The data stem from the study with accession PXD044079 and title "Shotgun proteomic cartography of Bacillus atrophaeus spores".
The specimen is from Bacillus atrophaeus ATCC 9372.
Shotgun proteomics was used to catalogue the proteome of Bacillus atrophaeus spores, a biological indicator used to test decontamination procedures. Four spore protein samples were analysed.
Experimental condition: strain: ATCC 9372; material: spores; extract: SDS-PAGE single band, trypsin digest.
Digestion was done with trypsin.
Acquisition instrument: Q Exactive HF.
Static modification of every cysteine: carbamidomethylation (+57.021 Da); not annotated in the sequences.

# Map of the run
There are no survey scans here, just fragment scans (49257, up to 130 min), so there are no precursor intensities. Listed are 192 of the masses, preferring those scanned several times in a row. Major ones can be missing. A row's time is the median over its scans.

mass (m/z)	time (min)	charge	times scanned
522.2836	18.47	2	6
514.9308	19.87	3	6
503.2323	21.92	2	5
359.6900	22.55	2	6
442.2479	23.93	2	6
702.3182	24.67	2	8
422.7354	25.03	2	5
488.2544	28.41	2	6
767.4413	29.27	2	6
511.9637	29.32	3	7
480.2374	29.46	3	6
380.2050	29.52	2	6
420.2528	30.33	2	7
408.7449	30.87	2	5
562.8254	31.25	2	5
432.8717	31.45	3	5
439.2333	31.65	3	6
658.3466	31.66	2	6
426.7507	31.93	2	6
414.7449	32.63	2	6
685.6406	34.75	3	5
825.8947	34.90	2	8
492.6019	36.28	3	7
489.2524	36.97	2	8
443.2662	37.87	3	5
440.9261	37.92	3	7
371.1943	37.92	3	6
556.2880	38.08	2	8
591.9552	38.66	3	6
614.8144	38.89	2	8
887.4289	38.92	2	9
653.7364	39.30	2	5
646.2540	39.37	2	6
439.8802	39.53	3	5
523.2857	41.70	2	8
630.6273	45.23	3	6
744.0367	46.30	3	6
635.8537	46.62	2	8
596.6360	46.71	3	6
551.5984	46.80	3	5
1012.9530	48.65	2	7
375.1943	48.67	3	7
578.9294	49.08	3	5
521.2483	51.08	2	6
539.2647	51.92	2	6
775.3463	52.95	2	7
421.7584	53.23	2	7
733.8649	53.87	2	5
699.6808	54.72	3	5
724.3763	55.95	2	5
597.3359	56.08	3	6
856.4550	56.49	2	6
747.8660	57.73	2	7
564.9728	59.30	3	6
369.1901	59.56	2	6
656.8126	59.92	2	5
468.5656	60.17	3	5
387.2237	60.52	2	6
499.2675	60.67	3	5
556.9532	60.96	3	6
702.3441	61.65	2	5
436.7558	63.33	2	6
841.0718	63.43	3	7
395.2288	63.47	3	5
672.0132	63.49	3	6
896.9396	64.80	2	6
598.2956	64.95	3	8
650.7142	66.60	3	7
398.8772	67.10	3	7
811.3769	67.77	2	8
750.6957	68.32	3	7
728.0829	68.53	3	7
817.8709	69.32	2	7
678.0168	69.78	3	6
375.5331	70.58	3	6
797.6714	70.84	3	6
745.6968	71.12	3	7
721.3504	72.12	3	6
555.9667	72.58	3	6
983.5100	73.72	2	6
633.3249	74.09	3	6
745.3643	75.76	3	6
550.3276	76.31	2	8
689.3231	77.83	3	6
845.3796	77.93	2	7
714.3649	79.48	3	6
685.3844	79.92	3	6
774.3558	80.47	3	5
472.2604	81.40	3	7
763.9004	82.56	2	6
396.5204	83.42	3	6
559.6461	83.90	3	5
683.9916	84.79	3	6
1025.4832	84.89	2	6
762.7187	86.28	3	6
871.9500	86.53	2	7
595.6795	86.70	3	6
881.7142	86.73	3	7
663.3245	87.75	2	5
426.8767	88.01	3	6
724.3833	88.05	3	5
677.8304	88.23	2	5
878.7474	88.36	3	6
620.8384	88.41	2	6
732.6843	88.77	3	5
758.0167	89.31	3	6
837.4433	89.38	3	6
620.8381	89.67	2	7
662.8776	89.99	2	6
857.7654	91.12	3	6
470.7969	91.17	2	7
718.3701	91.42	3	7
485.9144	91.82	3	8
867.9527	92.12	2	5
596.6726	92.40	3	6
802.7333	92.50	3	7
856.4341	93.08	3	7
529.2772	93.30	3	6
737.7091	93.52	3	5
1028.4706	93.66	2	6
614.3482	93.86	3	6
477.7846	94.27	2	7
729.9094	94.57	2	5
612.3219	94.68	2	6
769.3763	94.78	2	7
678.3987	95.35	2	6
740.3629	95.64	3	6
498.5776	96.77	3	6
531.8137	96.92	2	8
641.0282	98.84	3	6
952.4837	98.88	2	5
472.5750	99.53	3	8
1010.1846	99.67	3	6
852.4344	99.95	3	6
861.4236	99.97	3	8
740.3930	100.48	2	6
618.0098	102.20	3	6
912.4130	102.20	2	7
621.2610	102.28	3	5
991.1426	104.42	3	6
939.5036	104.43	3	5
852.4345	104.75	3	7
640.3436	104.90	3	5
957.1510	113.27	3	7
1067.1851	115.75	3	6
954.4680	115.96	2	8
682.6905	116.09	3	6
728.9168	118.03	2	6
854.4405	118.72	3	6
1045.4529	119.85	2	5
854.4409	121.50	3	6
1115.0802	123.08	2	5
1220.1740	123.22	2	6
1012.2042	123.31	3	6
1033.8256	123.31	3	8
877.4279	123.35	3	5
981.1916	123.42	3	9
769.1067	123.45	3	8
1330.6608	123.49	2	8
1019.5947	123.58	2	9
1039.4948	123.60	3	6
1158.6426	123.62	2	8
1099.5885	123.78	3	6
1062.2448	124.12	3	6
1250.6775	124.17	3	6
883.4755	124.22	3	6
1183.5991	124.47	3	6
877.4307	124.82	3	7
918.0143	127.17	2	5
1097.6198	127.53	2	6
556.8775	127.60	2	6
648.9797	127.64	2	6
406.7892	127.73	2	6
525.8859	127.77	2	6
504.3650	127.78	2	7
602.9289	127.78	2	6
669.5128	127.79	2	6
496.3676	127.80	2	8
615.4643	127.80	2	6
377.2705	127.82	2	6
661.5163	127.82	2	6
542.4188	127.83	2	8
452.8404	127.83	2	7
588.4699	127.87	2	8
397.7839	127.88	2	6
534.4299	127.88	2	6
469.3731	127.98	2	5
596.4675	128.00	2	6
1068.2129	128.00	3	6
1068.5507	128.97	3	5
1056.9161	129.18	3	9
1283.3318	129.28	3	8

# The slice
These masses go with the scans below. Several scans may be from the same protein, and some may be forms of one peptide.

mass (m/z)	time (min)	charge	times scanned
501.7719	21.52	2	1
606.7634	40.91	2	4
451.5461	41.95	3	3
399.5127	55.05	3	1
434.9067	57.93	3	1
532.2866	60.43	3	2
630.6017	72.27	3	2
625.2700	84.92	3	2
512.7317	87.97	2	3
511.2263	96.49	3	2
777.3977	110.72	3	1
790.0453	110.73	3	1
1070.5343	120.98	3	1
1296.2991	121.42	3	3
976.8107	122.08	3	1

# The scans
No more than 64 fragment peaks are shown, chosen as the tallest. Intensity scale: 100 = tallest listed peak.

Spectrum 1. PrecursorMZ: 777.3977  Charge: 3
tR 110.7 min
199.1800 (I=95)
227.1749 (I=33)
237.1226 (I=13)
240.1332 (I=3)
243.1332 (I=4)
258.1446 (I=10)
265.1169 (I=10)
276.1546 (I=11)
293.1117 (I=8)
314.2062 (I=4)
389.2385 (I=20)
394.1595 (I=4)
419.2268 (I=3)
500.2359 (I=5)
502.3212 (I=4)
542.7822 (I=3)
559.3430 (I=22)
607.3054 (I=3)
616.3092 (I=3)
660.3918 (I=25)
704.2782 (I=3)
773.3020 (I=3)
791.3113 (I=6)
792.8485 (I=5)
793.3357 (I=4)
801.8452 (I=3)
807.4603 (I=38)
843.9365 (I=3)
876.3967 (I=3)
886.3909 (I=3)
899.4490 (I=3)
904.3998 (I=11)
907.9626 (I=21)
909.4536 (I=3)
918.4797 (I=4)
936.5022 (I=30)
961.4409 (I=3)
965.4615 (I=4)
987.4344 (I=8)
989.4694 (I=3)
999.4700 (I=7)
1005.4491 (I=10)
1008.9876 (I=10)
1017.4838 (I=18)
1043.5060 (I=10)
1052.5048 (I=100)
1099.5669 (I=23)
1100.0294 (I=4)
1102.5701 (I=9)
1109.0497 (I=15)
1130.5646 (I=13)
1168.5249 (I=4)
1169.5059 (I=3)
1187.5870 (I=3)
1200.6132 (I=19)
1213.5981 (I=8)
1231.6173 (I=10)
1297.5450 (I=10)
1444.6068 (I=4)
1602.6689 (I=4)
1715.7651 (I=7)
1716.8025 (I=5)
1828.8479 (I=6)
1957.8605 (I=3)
Interpretation: LLSSDERESITYEFTGLLEK, very strong, 99%
Source protein: Coproheme decarboxylase (chdC, A0ABN3ZEB8)
Identified fragments:
mz,ion
199.1800,a2
227.1749,b2
237.1226,int(TY-28)
243.1332,int(LE)
258.1446,y2-18
265.1169,int(TY)
276.1546,y2
293.1117,int(YE)
314.2062,b3
389.2385,y3
394.1595,int(TYE)
419.2268,int(FTGL)
500.2359,b9-18(2+)
502.3212,y4
559.3430,y5
607.3054,b11-18(2+)
616.3092,b11(2+)
660.3918,y6
807.4603,y7
899.4490,y15-17(2+)
907.9626,y15(2+)
936.5022,y8
999.4700,b9-18
1008.9876,y17(2+)
1017.4838,b9
1043.5060,y18-18(2+)
1052.5048,y18(2+)
1099.5669,y9
1102.5701,a10
1109.0497,y19(2+)
1130.5646,b10
1200.6132,y10
1213.5981,b11-18
1231.6173,b11
1828.8479,b16

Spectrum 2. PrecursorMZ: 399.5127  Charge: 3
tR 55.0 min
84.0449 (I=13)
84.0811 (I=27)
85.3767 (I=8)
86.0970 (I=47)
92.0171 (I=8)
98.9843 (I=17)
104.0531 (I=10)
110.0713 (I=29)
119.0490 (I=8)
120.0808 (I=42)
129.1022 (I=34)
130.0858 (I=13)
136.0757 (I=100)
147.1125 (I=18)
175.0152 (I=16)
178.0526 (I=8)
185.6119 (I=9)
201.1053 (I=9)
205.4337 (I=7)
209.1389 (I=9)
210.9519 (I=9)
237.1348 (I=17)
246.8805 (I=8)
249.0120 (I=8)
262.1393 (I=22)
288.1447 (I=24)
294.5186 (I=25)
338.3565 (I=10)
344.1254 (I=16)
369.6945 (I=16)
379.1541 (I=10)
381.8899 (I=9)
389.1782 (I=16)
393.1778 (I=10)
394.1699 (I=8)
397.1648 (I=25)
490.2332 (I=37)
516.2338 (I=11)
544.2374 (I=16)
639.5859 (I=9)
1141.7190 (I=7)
Interpretation: HVCFYPMDK, very strong, 99%
Source protein: Coproheme decarboxylase (chdC, A0ABN3ZEB8)
Identified fragments:
mz,ion
84.0811,imm. K-17
104.0531,imm. M
110.0713,imm. H
120.0808,imm. F
129.1022,y1-18
130.0858,y1-17
136.0757,imm. Y
147.1125,y1
209.1389,a2
237.1348,b2
262.1393,y2
344.1254,int(PMD)
379.1541,b3-18
393.1778,y3
397.1648,b3
490.2332,y4
544.2374,b4

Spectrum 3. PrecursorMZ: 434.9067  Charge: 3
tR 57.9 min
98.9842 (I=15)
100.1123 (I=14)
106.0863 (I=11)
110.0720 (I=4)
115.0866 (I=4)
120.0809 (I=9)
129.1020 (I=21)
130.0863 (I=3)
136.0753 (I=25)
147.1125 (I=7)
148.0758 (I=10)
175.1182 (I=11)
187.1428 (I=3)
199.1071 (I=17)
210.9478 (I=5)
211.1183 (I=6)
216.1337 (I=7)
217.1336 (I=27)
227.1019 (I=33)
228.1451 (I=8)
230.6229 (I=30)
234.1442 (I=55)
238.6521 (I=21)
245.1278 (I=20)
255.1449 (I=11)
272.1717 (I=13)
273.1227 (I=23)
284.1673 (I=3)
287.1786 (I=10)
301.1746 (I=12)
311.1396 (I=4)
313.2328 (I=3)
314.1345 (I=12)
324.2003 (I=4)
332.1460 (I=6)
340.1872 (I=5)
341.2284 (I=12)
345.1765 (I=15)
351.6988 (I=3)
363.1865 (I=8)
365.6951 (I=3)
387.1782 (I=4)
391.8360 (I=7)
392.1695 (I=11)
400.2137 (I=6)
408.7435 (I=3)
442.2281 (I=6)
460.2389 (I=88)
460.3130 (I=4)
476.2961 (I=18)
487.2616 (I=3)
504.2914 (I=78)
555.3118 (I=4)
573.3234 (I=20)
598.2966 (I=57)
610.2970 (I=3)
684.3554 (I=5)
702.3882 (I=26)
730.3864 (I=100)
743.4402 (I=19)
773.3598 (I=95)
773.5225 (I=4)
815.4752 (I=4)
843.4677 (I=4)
Interpretation: ARLYPELPESK, very strong, 99%
Source protein: Coproheme decarboxylase (chdC, A0ABN3ZEB8)
Identified fragments:
mz,ion
129.1020,y1-18
130.0863,y1-17
136.0753,imm. Y
147.1125,y1
199.1071,int(PE-28)
211.1183,b2-17
216.1337,y2-18
227.1019,int(PE)
228.1451,b2
230.6229,y4(2+)
234.1442,y2
301.1746,b5(2+)
313.2328,a3
314.1345,int(PES)
324.2003,b3-17
340.1872,int(PEL)
341.2284,b3
345.1765,y3-18
363.1865,y3
365.6951,b6(2+)
400.2137,y7(2+)
442.2281,y4-18
460.2389,y4
476.2961,a4
487.2616,b4-17
504.2914,b4
555.3118,y5-18
573.3234,y5
684.3554,y6-18
702.3882,a6
730.3864,b6
815.4752,a7
843.4677,b7

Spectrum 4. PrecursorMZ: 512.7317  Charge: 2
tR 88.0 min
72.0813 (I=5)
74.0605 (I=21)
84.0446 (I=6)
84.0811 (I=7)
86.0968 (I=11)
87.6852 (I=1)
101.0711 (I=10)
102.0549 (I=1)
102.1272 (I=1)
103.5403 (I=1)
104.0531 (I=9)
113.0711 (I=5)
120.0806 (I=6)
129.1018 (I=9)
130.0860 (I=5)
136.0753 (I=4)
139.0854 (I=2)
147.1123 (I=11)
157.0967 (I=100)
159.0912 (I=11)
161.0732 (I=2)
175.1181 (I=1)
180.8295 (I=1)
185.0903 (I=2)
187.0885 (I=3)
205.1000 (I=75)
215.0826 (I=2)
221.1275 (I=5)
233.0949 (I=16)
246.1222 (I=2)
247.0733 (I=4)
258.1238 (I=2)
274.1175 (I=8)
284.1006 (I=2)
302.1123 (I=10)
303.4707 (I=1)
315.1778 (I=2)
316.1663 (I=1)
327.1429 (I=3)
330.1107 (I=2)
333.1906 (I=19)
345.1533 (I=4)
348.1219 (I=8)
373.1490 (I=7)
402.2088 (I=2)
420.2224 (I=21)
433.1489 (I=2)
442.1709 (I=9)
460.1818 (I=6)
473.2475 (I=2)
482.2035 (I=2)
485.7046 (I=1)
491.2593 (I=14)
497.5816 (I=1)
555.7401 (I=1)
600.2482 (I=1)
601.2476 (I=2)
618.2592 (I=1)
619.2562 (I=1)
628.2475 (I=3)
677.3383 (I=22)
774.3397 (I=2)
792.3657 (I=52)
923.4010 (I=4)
Interpretation: TMDWASWK, very strong, 99%
Source protein: Coproheme decarboxylase (chdC, A0ABN3ZEB8)
Identified fragments:
mz,ion
74.0605,a1
84.0811,imm. K-17
104.0531,imm. M
129.1018,y1-18
130.0860,y1-17
147.1123,y1
159.0912,imm. W
205.1000,a2
215.0826,b2-18
233.0949,b2
246.1222,int(SW-28)
247.0733,int(MD)
258.1238,int(WA)
274.1175,int(SW)
302.1123,int(DW)
315.1778,y2-18
316.1663,y2-17
327.1429,int(WAS-18)
330.1107,b3-18
333.1906,y2
345.1533,int(WAS)
348.1219,b3
373.1490,int(DWA)
402.2088,y3-18
420.2224,y3
433.1489,int(MDW)
460.1818,int(DWAS)
473.2475,y4-18
491.2593,y4
677.3383,y5
792.3657,y6
923.4010,y7

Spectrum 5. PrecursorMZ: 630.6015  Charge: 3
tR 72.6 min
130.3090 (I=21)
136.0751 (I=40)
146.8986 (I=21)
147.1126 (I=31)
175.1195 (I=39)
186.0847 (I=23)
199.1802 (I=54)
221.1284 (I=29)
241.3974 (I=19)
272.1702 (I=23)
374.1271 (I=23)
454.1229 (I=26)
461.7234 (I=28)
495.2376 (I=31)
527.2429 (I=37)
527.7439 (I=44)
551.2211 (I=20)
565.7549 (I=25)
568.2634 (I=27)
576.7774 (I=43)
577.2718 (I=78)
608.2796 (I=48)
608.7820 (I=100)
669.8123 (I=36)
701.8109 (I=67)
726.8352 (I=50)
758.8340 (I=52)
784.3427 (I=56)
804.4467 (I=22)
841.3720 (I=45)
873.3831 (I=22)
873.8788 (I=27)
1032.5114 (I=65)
Interpretation: SGNDNWYMLSM(+15.99)DERR, strong, 90%; or SGNDNWYM(+15.99)LSMDERR, very weak, 10%
Source protein: Coproheme decarboxylase (chdC, A0ABN3ZEB8)
Identified fragments for the leading candidate:
mz,ion
136.0751,imm. Y
175.1195,y1
374.1271,b4
461.7234,y7(2+)
527.2429,y8(2+)
527.7439,y8(2+) 13C
576.7774,y9-64(2+)
608.7820,y9(2+)
669.8123,y10-64(2+)
701.8109,y10(2+)
726.8352,y11-64(2+)
758.8340,y11(2+)
841.3720,y13-64(2+)
873.3831,y13(2+)
873.8788,y13(2+) 13C

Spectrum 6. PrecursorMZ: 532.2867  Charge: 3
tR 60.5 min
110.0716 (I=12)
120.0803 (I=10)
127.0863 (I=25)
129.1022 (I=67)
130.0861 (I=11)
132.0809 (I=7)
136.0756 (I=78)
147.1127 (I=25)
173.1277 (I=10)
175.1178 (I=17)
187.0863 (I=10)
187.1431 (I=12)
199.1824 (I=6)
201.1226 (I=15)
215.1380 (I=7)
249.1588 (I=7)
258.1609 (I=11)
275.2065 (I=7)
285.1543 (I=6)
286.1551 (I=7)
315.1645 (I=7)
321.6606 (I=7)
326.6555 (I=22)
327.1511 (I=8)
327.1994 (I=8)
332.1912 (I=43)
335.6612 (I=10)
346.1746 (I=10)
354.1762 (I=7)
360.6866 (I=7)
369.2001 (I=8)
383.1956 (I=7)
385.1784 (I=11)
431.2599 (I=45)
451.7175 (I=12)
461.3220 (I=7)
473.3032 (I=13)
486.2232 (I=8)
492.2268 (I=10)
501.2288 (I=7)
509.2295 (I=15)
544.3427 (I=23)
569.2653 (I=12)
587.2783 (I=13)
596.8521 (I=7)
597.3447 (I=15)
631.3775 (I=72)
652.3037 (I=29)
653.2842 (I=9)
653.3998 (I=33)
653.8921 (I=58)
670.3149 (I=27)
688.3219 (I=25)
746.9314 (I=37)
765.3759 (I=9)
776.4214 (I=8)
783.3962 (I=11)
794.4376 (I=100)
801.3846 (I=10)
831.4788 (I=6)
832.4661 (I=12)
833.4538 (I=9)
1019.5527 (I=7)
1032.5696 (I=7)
Interpretation: EGKGSQTLYSIVGQK, very strong, 99%
Source protein: Coproheme decarboxylase (chdC, A0ABN3ZEB8)
Identified fragments:
mz,ion
129.1022,y1-18
130.0861,y1-17
136.0756,imm. Y
147.1127,y1
173.1277,int(SI-28)
187.1431,int(TL-28)
201.1226,int(SI)
215.1380,int(TL)
285.1543,int(VGQ)
315.1645,b3
332.1912,y3
335.6612,b7-18(2+)
354.1762,b4-18
431.2599,y4
544.3427,y5
569.2653,b6-18
587.2783,b6
631.3775,y6
670.3149,b7-18
688.3219,b7
776.4214,y7-18
783.3962,b8-18
794.4376,y7

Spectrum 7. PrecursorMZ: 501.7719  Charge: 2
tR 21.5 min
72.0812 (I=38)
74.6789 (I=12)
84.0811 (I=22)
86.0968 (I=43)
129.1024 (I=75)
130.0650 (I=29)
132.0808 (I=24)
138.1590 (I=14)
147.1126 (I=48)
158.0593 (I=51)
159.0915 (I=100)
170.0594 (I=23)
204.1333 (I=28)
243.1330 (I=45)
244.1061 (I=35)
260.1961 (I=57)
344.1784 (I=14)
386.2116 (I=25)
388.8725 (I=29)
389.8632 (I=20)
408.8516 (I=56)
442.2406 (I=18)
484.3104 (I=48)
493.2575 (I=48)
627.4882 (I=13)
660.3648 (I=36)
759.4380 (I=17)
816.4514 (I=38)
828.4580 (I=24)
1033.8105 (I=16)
Interpretation: WGVAQKEGK, very strong, 99%
Source protein: Coproheme decarboxylase (chdC, A0ABN3ZEB8)
Identified fragments:
mz,ion
72.0812,imm. V
84.0811,imm. K-17
129.1024,y1-18
147.1126,y1
159.0915,imm. W
204.1333,y2
244.1061,b2
493.2575,precursor-17(2+)
660.3648,y6
759.4380,y7
816.4514,y8

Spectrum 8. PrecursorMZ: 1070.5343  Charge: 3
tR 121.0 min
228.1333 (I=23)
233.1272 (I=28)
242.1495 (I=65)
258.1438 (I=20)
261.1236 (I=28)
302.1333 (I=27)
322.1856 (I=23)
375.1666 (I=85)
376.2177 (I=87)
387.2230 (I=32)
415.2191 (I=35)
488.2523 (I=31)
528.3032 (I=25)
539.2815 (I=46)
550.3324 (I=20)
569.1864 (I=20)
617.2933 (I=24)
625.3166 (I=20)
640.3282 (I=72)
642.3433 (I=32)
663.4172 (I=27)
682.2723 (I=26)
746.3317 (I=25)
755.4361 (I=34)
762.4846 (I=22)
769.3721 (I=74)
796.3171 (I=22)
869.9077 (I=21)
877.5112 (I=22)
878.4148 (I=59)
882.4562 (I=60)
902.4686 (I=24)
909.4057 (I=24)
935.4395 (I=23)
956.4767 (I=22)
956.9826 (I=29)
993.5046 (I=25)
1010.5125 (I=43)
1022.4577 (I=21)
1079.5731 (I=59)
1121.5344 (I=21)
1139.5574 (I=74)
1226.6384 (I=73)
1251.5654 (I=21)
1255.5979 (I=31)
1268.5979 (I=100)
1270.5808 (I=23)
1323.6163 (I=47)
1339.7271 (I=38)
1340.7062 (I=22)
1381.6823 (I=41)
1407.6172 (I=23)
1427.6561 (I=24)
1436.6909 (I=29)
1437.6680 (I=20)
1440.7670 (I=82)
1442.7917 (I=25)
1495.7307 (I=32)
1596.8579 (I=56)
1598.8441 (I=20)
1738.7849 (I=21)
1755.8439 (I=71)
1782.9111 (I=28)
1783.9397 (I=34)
Interpretation: QIITGSVGFDDYEWGVTLFSDDVLQFKK via the M+2 peak, strong, 90%
Source protein: Coproheme decarboxylase (chdC, A0ABN3ZEB8)
Identified fragments:
mz,ion
242.1495,b2
258.1438,int(GVT)
550.3324,y4
663.4172,y5
762.4846,y6
877.5112,y7
1079.5731,y9
1226.6384,y10
1339.7271,y11
1440.7670,y12
1596.8579,y14

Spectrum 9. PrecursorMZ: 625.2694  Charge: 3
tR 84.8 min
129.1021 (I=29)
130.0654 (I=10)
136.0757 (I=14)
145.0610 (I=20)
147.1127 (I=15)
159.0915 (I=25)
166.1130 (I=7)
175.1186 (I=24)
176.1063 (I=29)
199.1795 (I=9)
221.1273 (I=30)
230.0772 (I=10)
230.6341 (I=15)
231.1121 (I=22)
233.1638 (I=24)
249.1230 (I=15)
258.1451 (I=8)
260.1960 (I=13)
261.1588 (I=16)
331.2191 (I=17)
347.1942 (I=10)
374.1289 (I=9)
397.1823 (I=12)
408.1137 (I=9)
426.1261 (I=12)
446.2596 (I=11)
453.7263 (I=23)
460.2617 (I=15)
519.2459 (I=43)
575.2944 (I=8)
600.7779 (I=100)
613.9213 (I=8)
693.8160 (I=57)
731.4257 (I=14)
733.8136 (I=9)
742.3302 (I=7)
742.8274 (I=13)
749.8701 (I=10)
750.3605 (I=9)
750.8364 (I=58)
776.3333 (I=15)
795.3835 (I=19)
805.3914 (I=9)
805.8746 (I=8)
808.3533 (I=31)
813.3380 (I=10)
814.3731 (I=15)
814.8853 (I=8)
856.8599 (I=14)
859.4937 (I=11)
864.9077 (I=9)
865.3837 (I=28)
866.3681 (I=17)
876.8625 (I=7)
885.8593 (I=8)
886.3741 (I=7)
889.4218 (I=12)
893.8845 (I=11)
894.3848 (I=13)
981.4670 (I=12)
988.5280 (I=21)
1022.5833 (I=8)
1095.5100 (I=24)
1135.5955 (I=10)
Compared with scan 5, the neutral mass is about 16.00 Da lighter. Recurring here: scan 5's b4 and y1. Shifted by that mass, divided by the ion's charge: that scan's y7(2+) to 453.7263, y8(2+) to 519.2459, y9(2+) to 600.7779, y10(2+) to 693.8160, y11(2+) to 750.8364.
Interpretation: SGNDNWYMLSMDERR, very strong, 99%
Source protein: Coproheme decarboxylase (chdC, A0ABN3ZEB8)
Identified fragments:
mz,ion
136.0757,imm. Y
145.0610,b2
159.0915,imm. W
166.1130,y2(2+)
175.1186,y1
230.0772,int(ND)
230.6341,y3(2+)
231.1121,a3
331.2191,y2
374.1289,b4
397.1823,y6(2+)
453.7263,y7(2+)
460.2617,y3
519.2459,y8(2+)
575.2944,y4
600.7779,y9(2+)
693.8160,y10(2+)
742.3302,y11-17(2+)
742.8274,y11-17(2+) 13C
750.8364,y11(2+)
776.3333,y6-17
808.3533,y12(2+)
856.8599,y13-17(2+)
889.4218,y7-17
893.8845,y14(2+)
894.3848,y14(2+) 13C
Probably co-isolated: FTEGAFKNWGYEVAEK, 3+, precursor 625.97. Ions: y1 147.1127, b2 249.1230, y3 347.1942, y4 446.2596, y7 795.3835, y8 981.4670, y9 1095.5100

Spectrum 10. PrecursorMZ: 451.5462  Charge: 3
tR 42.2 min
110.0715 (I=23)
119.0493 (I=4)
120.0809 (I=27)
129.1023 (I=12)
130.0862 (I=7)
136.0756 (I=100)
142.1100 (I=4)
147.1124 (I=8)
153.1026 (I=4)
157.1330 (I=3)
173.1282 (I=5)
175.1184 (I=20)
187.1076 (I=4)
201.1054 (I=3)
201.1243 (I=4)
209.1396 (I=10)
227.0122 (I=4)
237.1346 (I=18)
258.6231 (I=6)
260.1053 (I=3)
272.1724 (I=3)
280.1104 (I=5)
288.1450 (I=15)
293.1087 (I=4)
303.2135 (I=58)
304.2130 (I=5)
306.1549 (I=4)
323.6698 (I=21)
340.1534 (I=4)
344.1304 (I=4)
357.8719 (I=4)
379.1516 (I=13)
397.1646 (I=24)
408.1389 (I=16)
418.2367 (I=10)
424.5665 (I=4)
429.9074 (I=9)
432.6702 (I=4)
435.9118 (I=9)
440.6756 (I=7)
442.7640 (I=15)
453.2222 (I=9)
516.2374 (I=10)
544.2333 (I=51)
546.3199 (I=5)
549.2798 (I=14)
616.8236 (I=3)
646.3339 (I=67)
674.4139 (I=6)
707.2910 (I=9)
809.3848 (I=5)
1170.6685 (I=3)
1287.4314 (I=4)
Against scan 2, this peptide measures about 156.10 Da heavier. Recurring here: scan 2's b2, b3 and b4. Moved by the same mass: scan 2's y1 to 303.2135 (y2 here), y2 to 418.2367 (y3 here), y3 to 549.2798 (y4 here), y4 to 646.3339 (y5 here).
Interpretation: HVCFYPMDKR, very strong, 99%
Source protein: Coproheme decarboxylase (chdC, A0ABN3ZEB8)
Identified fragments:
mz,ion
110.0715,imm. H
120.0809,imm. F
136.0756,imm. Y
175.1184,y1
209.1396,a2
237.1346,b2
260.1053,int(VC)
303.2135,y2
323.6698,y5(2+)
379.1516,b3-18
397.1646,b3
418.2367,y3
516.2374,a4
544.2333,b4
549.2798,y4
646.3339,y5
707.2910,b5
809.3848,y6

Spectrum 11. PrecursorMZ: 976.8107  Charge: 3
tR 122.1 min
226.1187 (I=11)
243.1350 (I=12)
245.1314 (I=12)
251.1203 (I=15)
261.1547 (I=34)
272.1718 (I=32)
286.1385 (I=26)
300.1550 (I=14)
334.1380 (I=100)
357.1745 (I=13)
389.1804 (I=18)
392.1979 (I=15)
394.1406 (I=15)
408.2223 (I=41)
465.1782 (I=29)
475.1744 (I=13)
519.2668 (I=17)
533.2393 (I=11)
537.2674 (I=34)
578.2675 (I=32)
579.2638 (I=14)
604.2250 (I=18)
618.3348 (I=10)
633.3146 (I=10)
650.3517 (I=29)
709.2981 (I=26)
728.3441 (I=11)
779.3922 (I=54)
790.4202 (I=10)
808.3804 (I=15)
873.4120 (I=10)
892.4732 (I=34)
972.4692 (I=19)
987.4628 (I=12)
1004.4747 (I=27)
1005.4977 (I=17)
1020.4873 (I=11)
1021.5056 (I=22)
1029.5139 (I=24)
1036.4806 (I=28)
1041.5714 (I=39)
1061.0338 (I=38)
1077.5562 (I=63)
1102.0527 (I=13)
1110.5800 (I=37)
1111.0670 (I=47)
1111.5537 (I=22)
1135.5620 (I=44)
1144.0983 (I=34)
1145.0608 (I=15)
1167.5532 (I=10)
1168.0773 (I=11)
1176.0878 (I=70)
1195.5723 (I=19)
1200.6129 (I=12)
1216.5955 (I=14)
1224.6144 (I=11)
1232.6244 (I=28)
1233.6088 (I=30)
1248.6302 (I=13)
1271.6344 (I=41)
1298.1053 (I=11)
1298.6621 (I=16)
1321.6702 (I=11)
Interpretation: ADFMLMVLRPTM(+15.99)EELNEIELEFNK, very strong, 99%
Source protein: Coproheme decarboxylase (chdC, A0ABN3ZEB8)
Identified fragments:
mz,ion
243.1350,int(EL)
245.1314,int(ML)
261.1547,y2
334.1380,b3
357.1745,int(ELN)
392.1979,int(FML)
394.1406,int(DFM)
408.2223,y3
465.1782,b4
537.2674,y4
578.2675,b5
604.2250,int(PTM(+15.99)EE)
633.3146,y5-17
650.3517,y5
709.2981,b6
779.3922,y6
808.3804,b7
892.4732,y7
1004.4747,y16(2+)
1021.5056,y8
1061.0338,y17(2+)
1077.5562,b9
1102.0527,y18-17(2+)
1110.5800,y18(2+)
1135.5620,y9
1167.5532,y19-17(2+)
1176.0878,y19(2+)
1232.6244,y20(2+)
1248.6302,y10

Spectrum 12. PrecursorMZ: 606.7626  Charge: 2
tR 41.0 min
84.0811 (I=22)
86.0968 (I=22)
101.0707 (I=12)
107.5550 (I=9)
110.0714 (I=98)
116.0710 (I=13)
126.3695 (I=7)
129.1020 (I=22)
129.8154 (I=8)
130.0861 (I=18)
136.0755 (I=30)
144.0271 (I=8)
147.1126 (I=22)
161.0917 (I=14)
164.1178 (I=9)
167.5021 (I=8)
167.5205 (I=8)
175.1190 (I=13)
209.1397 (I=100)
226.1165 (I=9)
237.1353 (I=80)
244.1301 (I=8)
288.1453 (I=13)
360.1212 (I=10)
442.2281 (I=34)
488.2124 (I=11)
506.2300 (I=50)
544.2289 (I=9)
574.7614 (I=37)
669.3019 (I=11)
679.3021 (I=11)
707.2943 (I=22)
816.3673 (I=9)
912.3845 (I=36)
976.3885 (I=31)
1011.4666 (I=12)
Relative to scan 2, this peptide measures about 15.99 Da heavier. The peaks in common include scan 2's b2, b4 and y1. Moved by the same mass: scan 2's y4 to 506.2300.
Interpretation: HVCFYPM(+15.99)DK, very strong, 99%
Source protein: Coproheme decarboxylase (chdC, A0ABN3ZEB8)
Identified fragments:
mz,ion
84.0811,imm. K-17
110.0714,imm. H
129.1020,y1-18
130.0861,y1-17
136.0755,imm. Y
147.1126,y1
209.1397,a2
237.1353,b2
244.1301,y2-18
360.1212,int(PM(+15.99)D)
442.2281,y4-64
488.2124,y4-18
506.2300,y4
544.2289,b4
574.7614,precursor-64(2+)
669.3019,y5
679.3021,a5
707.2943,b5
816.3673,y6
976.3885,y7
1011.4666,y8-64

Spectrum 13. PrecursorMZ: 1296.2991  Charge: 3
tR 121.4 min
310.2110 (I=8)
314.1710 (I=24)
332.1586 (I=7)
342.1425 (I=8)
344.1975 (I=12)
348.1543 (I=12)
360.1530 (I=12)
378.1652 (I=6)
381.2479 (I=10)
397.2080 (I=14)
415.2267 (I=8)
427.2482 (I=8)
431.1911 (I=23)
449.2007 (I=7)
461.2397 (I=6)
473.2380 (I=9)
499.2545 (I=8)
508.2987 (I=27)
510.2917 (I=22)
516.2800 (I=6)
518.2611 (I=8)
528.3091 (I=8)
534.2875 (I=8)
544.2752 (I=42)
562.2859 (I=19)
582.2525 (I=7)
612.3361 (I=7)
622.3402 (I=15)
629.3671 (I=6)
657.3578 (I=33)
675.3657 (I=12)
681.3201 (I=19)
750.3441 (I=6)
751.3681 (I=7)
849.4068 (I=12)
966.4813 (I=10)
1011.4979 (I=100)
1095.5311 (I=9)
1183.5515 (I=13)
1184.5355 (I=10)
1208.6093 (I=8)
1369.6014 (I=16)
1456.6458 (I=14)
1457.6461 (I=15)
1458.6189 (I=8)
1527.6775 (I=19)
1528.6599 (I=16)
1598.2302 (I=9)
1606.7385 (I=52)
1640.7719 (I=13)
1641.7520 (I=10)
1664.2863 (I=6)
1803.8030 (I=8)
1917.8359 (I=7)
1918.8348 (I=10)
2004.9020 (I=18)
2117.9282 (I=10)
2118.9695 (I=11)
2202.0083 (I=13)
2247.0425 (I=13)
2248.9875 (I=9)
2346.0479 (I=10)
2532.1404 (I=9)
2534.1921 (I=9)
Interpretation: LAEFTIPAYSYVSVVELSNYLASGEGDPYENPHVR, strong, 90%
Source protein: Coproheme decarboxylase (chdC, A0ABN3ZEB8)
Identified fragments:
mz,ion
314.1710,b3
332.1586,int(PAY)
348.1543,int(AEF)
360.1530,int(EFT-18)
378.1652,int(EFT)
449.2007,int(AEFT)
461.2397,b4
508.2987,y4
534.2875,a5
544.2752,b5-18
562.2859,b5
582.2525,int(PAYSY)
622.3402,y5
657.3578,b6-18
675.3657,b6
681.3201,int(PAYSYV)
1011.4979,y8
1183.5515,y10
1369.6014,y12
1456.6458,y13
1457.6461,y13 13C
1527.6775,y14
1598.2302,y29-17(2+)
1606.7385,y29(2+)
1640.7719,y15
1803.8030,y16
1917.8359,y17
1918.8348,y17 13C
2004.9020,y18
2247.0425,y20

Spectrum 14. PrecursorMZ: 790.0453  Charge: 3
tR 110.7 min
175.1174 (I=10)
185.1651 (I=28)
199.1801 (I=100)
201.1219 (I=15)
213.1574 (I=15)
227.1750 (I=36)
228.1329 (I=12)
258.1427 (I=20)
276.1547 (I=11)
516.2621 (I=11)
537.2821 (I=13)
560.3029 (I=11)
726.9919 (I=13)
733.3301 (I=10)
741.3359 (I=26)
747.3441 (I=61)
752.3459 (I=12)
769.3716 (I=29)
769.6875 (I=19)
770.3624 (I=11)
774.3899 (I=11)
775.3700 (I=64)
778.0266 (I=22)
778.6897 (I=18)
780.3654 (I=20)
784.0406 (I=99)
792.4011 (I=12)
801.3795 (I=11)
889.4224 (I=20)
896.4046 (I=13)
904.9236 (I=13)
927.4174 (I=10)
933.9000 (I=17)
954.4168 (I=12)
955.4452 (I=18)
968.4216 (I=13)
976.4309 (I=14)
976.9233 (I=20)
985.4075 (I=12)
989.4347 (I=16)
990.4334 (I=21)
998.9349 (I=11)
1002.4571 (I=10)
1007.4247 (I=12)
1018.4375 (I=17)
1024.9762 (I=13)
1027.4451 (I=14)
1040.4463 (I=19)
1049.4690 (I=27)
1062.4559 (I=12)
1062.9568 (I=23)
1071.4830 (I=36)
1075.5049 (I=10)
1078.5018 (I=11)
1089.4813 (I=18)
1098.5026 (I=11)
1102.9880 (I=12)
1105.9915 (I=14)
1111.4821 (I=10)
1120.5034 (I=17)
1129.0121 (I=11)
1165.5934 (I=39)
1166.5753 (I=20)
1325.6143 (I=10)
Interpretation: unassigned

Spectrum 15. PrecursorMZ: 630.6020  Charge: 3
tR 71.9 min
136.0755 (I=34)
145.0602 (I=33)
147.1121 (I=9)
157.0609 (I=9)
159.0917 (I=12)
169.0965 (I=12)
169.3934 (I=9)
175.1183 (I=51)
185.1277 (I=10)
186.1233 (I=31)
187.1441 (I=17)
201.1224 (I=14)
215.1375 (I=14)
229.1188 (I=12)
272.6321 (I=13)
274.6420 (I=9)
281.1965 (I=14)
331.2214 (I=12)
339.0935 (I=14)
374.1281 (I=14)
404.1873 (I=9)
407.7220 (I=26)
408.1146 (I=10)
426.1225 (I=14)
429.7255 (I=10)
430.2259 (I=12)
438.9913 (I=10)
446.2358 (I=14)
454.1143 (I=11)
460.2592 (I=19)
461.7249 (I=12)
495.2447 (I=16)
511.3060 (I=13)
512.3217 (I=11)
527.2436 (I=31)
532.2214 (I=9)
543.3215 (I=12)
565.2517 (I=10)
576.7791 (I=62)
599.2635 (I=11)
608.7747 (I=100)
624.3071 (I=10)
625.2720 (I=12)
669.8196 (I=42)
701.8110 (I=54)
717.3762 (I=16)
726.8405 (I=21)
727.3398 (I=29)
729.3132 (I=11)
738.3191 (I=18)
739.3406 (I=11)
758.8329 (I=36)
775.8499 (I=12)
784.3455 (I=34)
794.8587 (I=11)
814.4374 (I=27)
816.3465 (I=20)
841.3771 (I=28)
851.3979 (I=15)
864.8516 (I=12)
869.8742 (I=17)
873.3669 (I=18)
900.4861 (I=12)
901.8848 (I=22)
The same precursor as scan 5. Recurring here: scan 5's b4, y1, y7(2+), y8(2+), y9(2+), y10(2+), y11(2+) and y13(2+).
Interpretation: SGNDNWYMLSM(+15.99)DERR, moderate, 75%; or SGNDNWYM(+15.99)LSMDERR, very weak, 25%
Source protein: Coproheme decarboxylase (chdC, A0ABN3ZEB8)
Identified fragments for the leading candidate:
mz,ion
136.0755,imm. Y
145.0602,b2
159.0917,imm. W
175.1183,y1
331.2214,y2
374.1281,b4
429.7255,y7-64(2+)
460.2592,y3
461.7249,y7(2+)
495.2447,y8-64(2+)
527.2436,y8(2+)
576.7791,y9-64(2+)
608.7747,y9(2+)
701.8110,y10(2+)
726.8405,y11-64(2+)
727.3398,y11-64(2+) 13C
758.8329,y11(2+)
784.3455,y12-64(2+)
816.3465,y12(2+)
864.8516,y13-17(2+)
873.3669,y13(2+)
901.8848,y14(2+)

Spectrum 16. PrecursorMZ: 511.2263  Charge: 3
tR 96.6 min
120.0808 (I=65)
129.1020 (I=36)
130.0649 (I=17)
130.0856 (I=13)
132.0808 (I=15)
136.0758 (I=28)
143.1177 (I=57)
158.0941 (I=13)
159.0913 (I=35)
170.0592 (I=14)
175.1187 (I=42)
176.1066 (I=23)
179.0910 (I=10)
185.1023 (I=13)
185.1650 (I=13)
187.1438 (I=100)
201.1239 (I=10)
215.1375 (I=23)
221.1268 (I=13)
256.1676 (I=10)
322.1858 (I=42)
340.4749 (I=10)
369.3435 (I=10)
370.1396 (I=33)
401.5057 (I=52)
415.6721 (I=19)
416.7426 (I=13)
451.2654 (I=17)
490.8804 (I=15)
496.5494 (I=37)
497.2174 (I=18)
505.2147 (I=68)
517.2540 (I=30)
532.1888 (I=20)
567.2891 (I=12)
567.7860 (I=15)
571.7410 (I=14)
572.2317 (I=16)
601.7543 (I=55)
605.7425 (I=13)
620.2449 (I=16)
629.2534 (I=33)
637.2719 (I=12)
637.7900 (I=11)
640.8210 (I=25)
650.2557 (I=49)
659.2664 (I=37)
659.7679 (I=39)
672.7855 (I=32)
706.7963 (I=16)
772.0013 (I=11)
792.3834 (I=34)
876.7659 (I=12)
Interpretation: TLDGWYALHDFR with a calcium ion in place of two protons (+37.947 Da) (unlocalised), very weak, 35%; or something unlisted, moderate, 65%
Source protein: Coproheme decarboxylase (chdC, A0ABN3ZEB8), if the peptide is right
Identified fragments:
mz,ion
120.0808,imm. F
136.0758,imm. Y
158.0941,y1-17
159.0913,imm. W
175.1187,y1
187.1438,a2
215.1375,b2
322.1858,y2
401.5057,y9(3+)
505.2147,precursor-18(3+)
601.7543,y9(2+)
605.7425,b10(2+)
650.2557,y10-18(2+)
659.2664,y10(2+)
659.7679,y10(2+) 13C
706.7963,y11-18(2+)

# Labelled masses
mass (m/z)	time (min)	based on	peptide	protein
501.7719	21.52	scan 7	WGVAQKEGK	chdC
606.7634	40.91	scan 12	HVCFYPM(+15.99)DK	chdC
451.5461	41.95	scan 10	HVCFYPMDKR	chdC
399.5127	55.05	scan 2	HVCFYPMDK	chdC
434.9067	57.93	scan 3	ARLYPELPESK	chdC
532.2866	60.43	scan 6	EGKGSQTLYSIVGQK	chdC
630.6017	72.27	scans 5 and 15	SGNDNWYMLSM(+15.99)DERR (site uncertain)	chdC
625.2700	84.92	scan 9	SGNDNWYMLSMDERR	chdC
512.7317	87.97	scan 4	TMDWASWK	chdC
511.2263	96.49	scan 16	TLDGWYALHDFR, carrying a calcium ion in place of two protons (+37.947 Da) at an undetermined site (only a guess)	chdC, if the peptide is right
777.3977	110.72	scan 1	LLSSDERESITYEFTGLLEK	chdC
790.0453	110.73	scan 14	not assigned	-
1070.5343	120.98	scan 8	QIITGSVGFDDYEWGVTLFSDDVLQFKK via the M+2 peak	chdC
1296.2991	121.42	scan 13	LAEFTIPAYSYVSVVELSNYLASGEGDPYENPHVR	chdC
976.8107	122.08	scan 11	ADFMLMVLRPTM(+15.99)EELNEIELEFNK	chdC

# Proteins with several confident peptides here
- Scans 1, 2, 3, 4, 5, 6, 7, 8, 9, 10, 11, 12, 13 and 15: 11 peptides of Coproheme decarboxylase (chdC, A0ABN3ZEB8). These scans cover residues 25-97, 100-155, 157-171 and 190-217 of its 254 residues. Scan 16 may belong here too.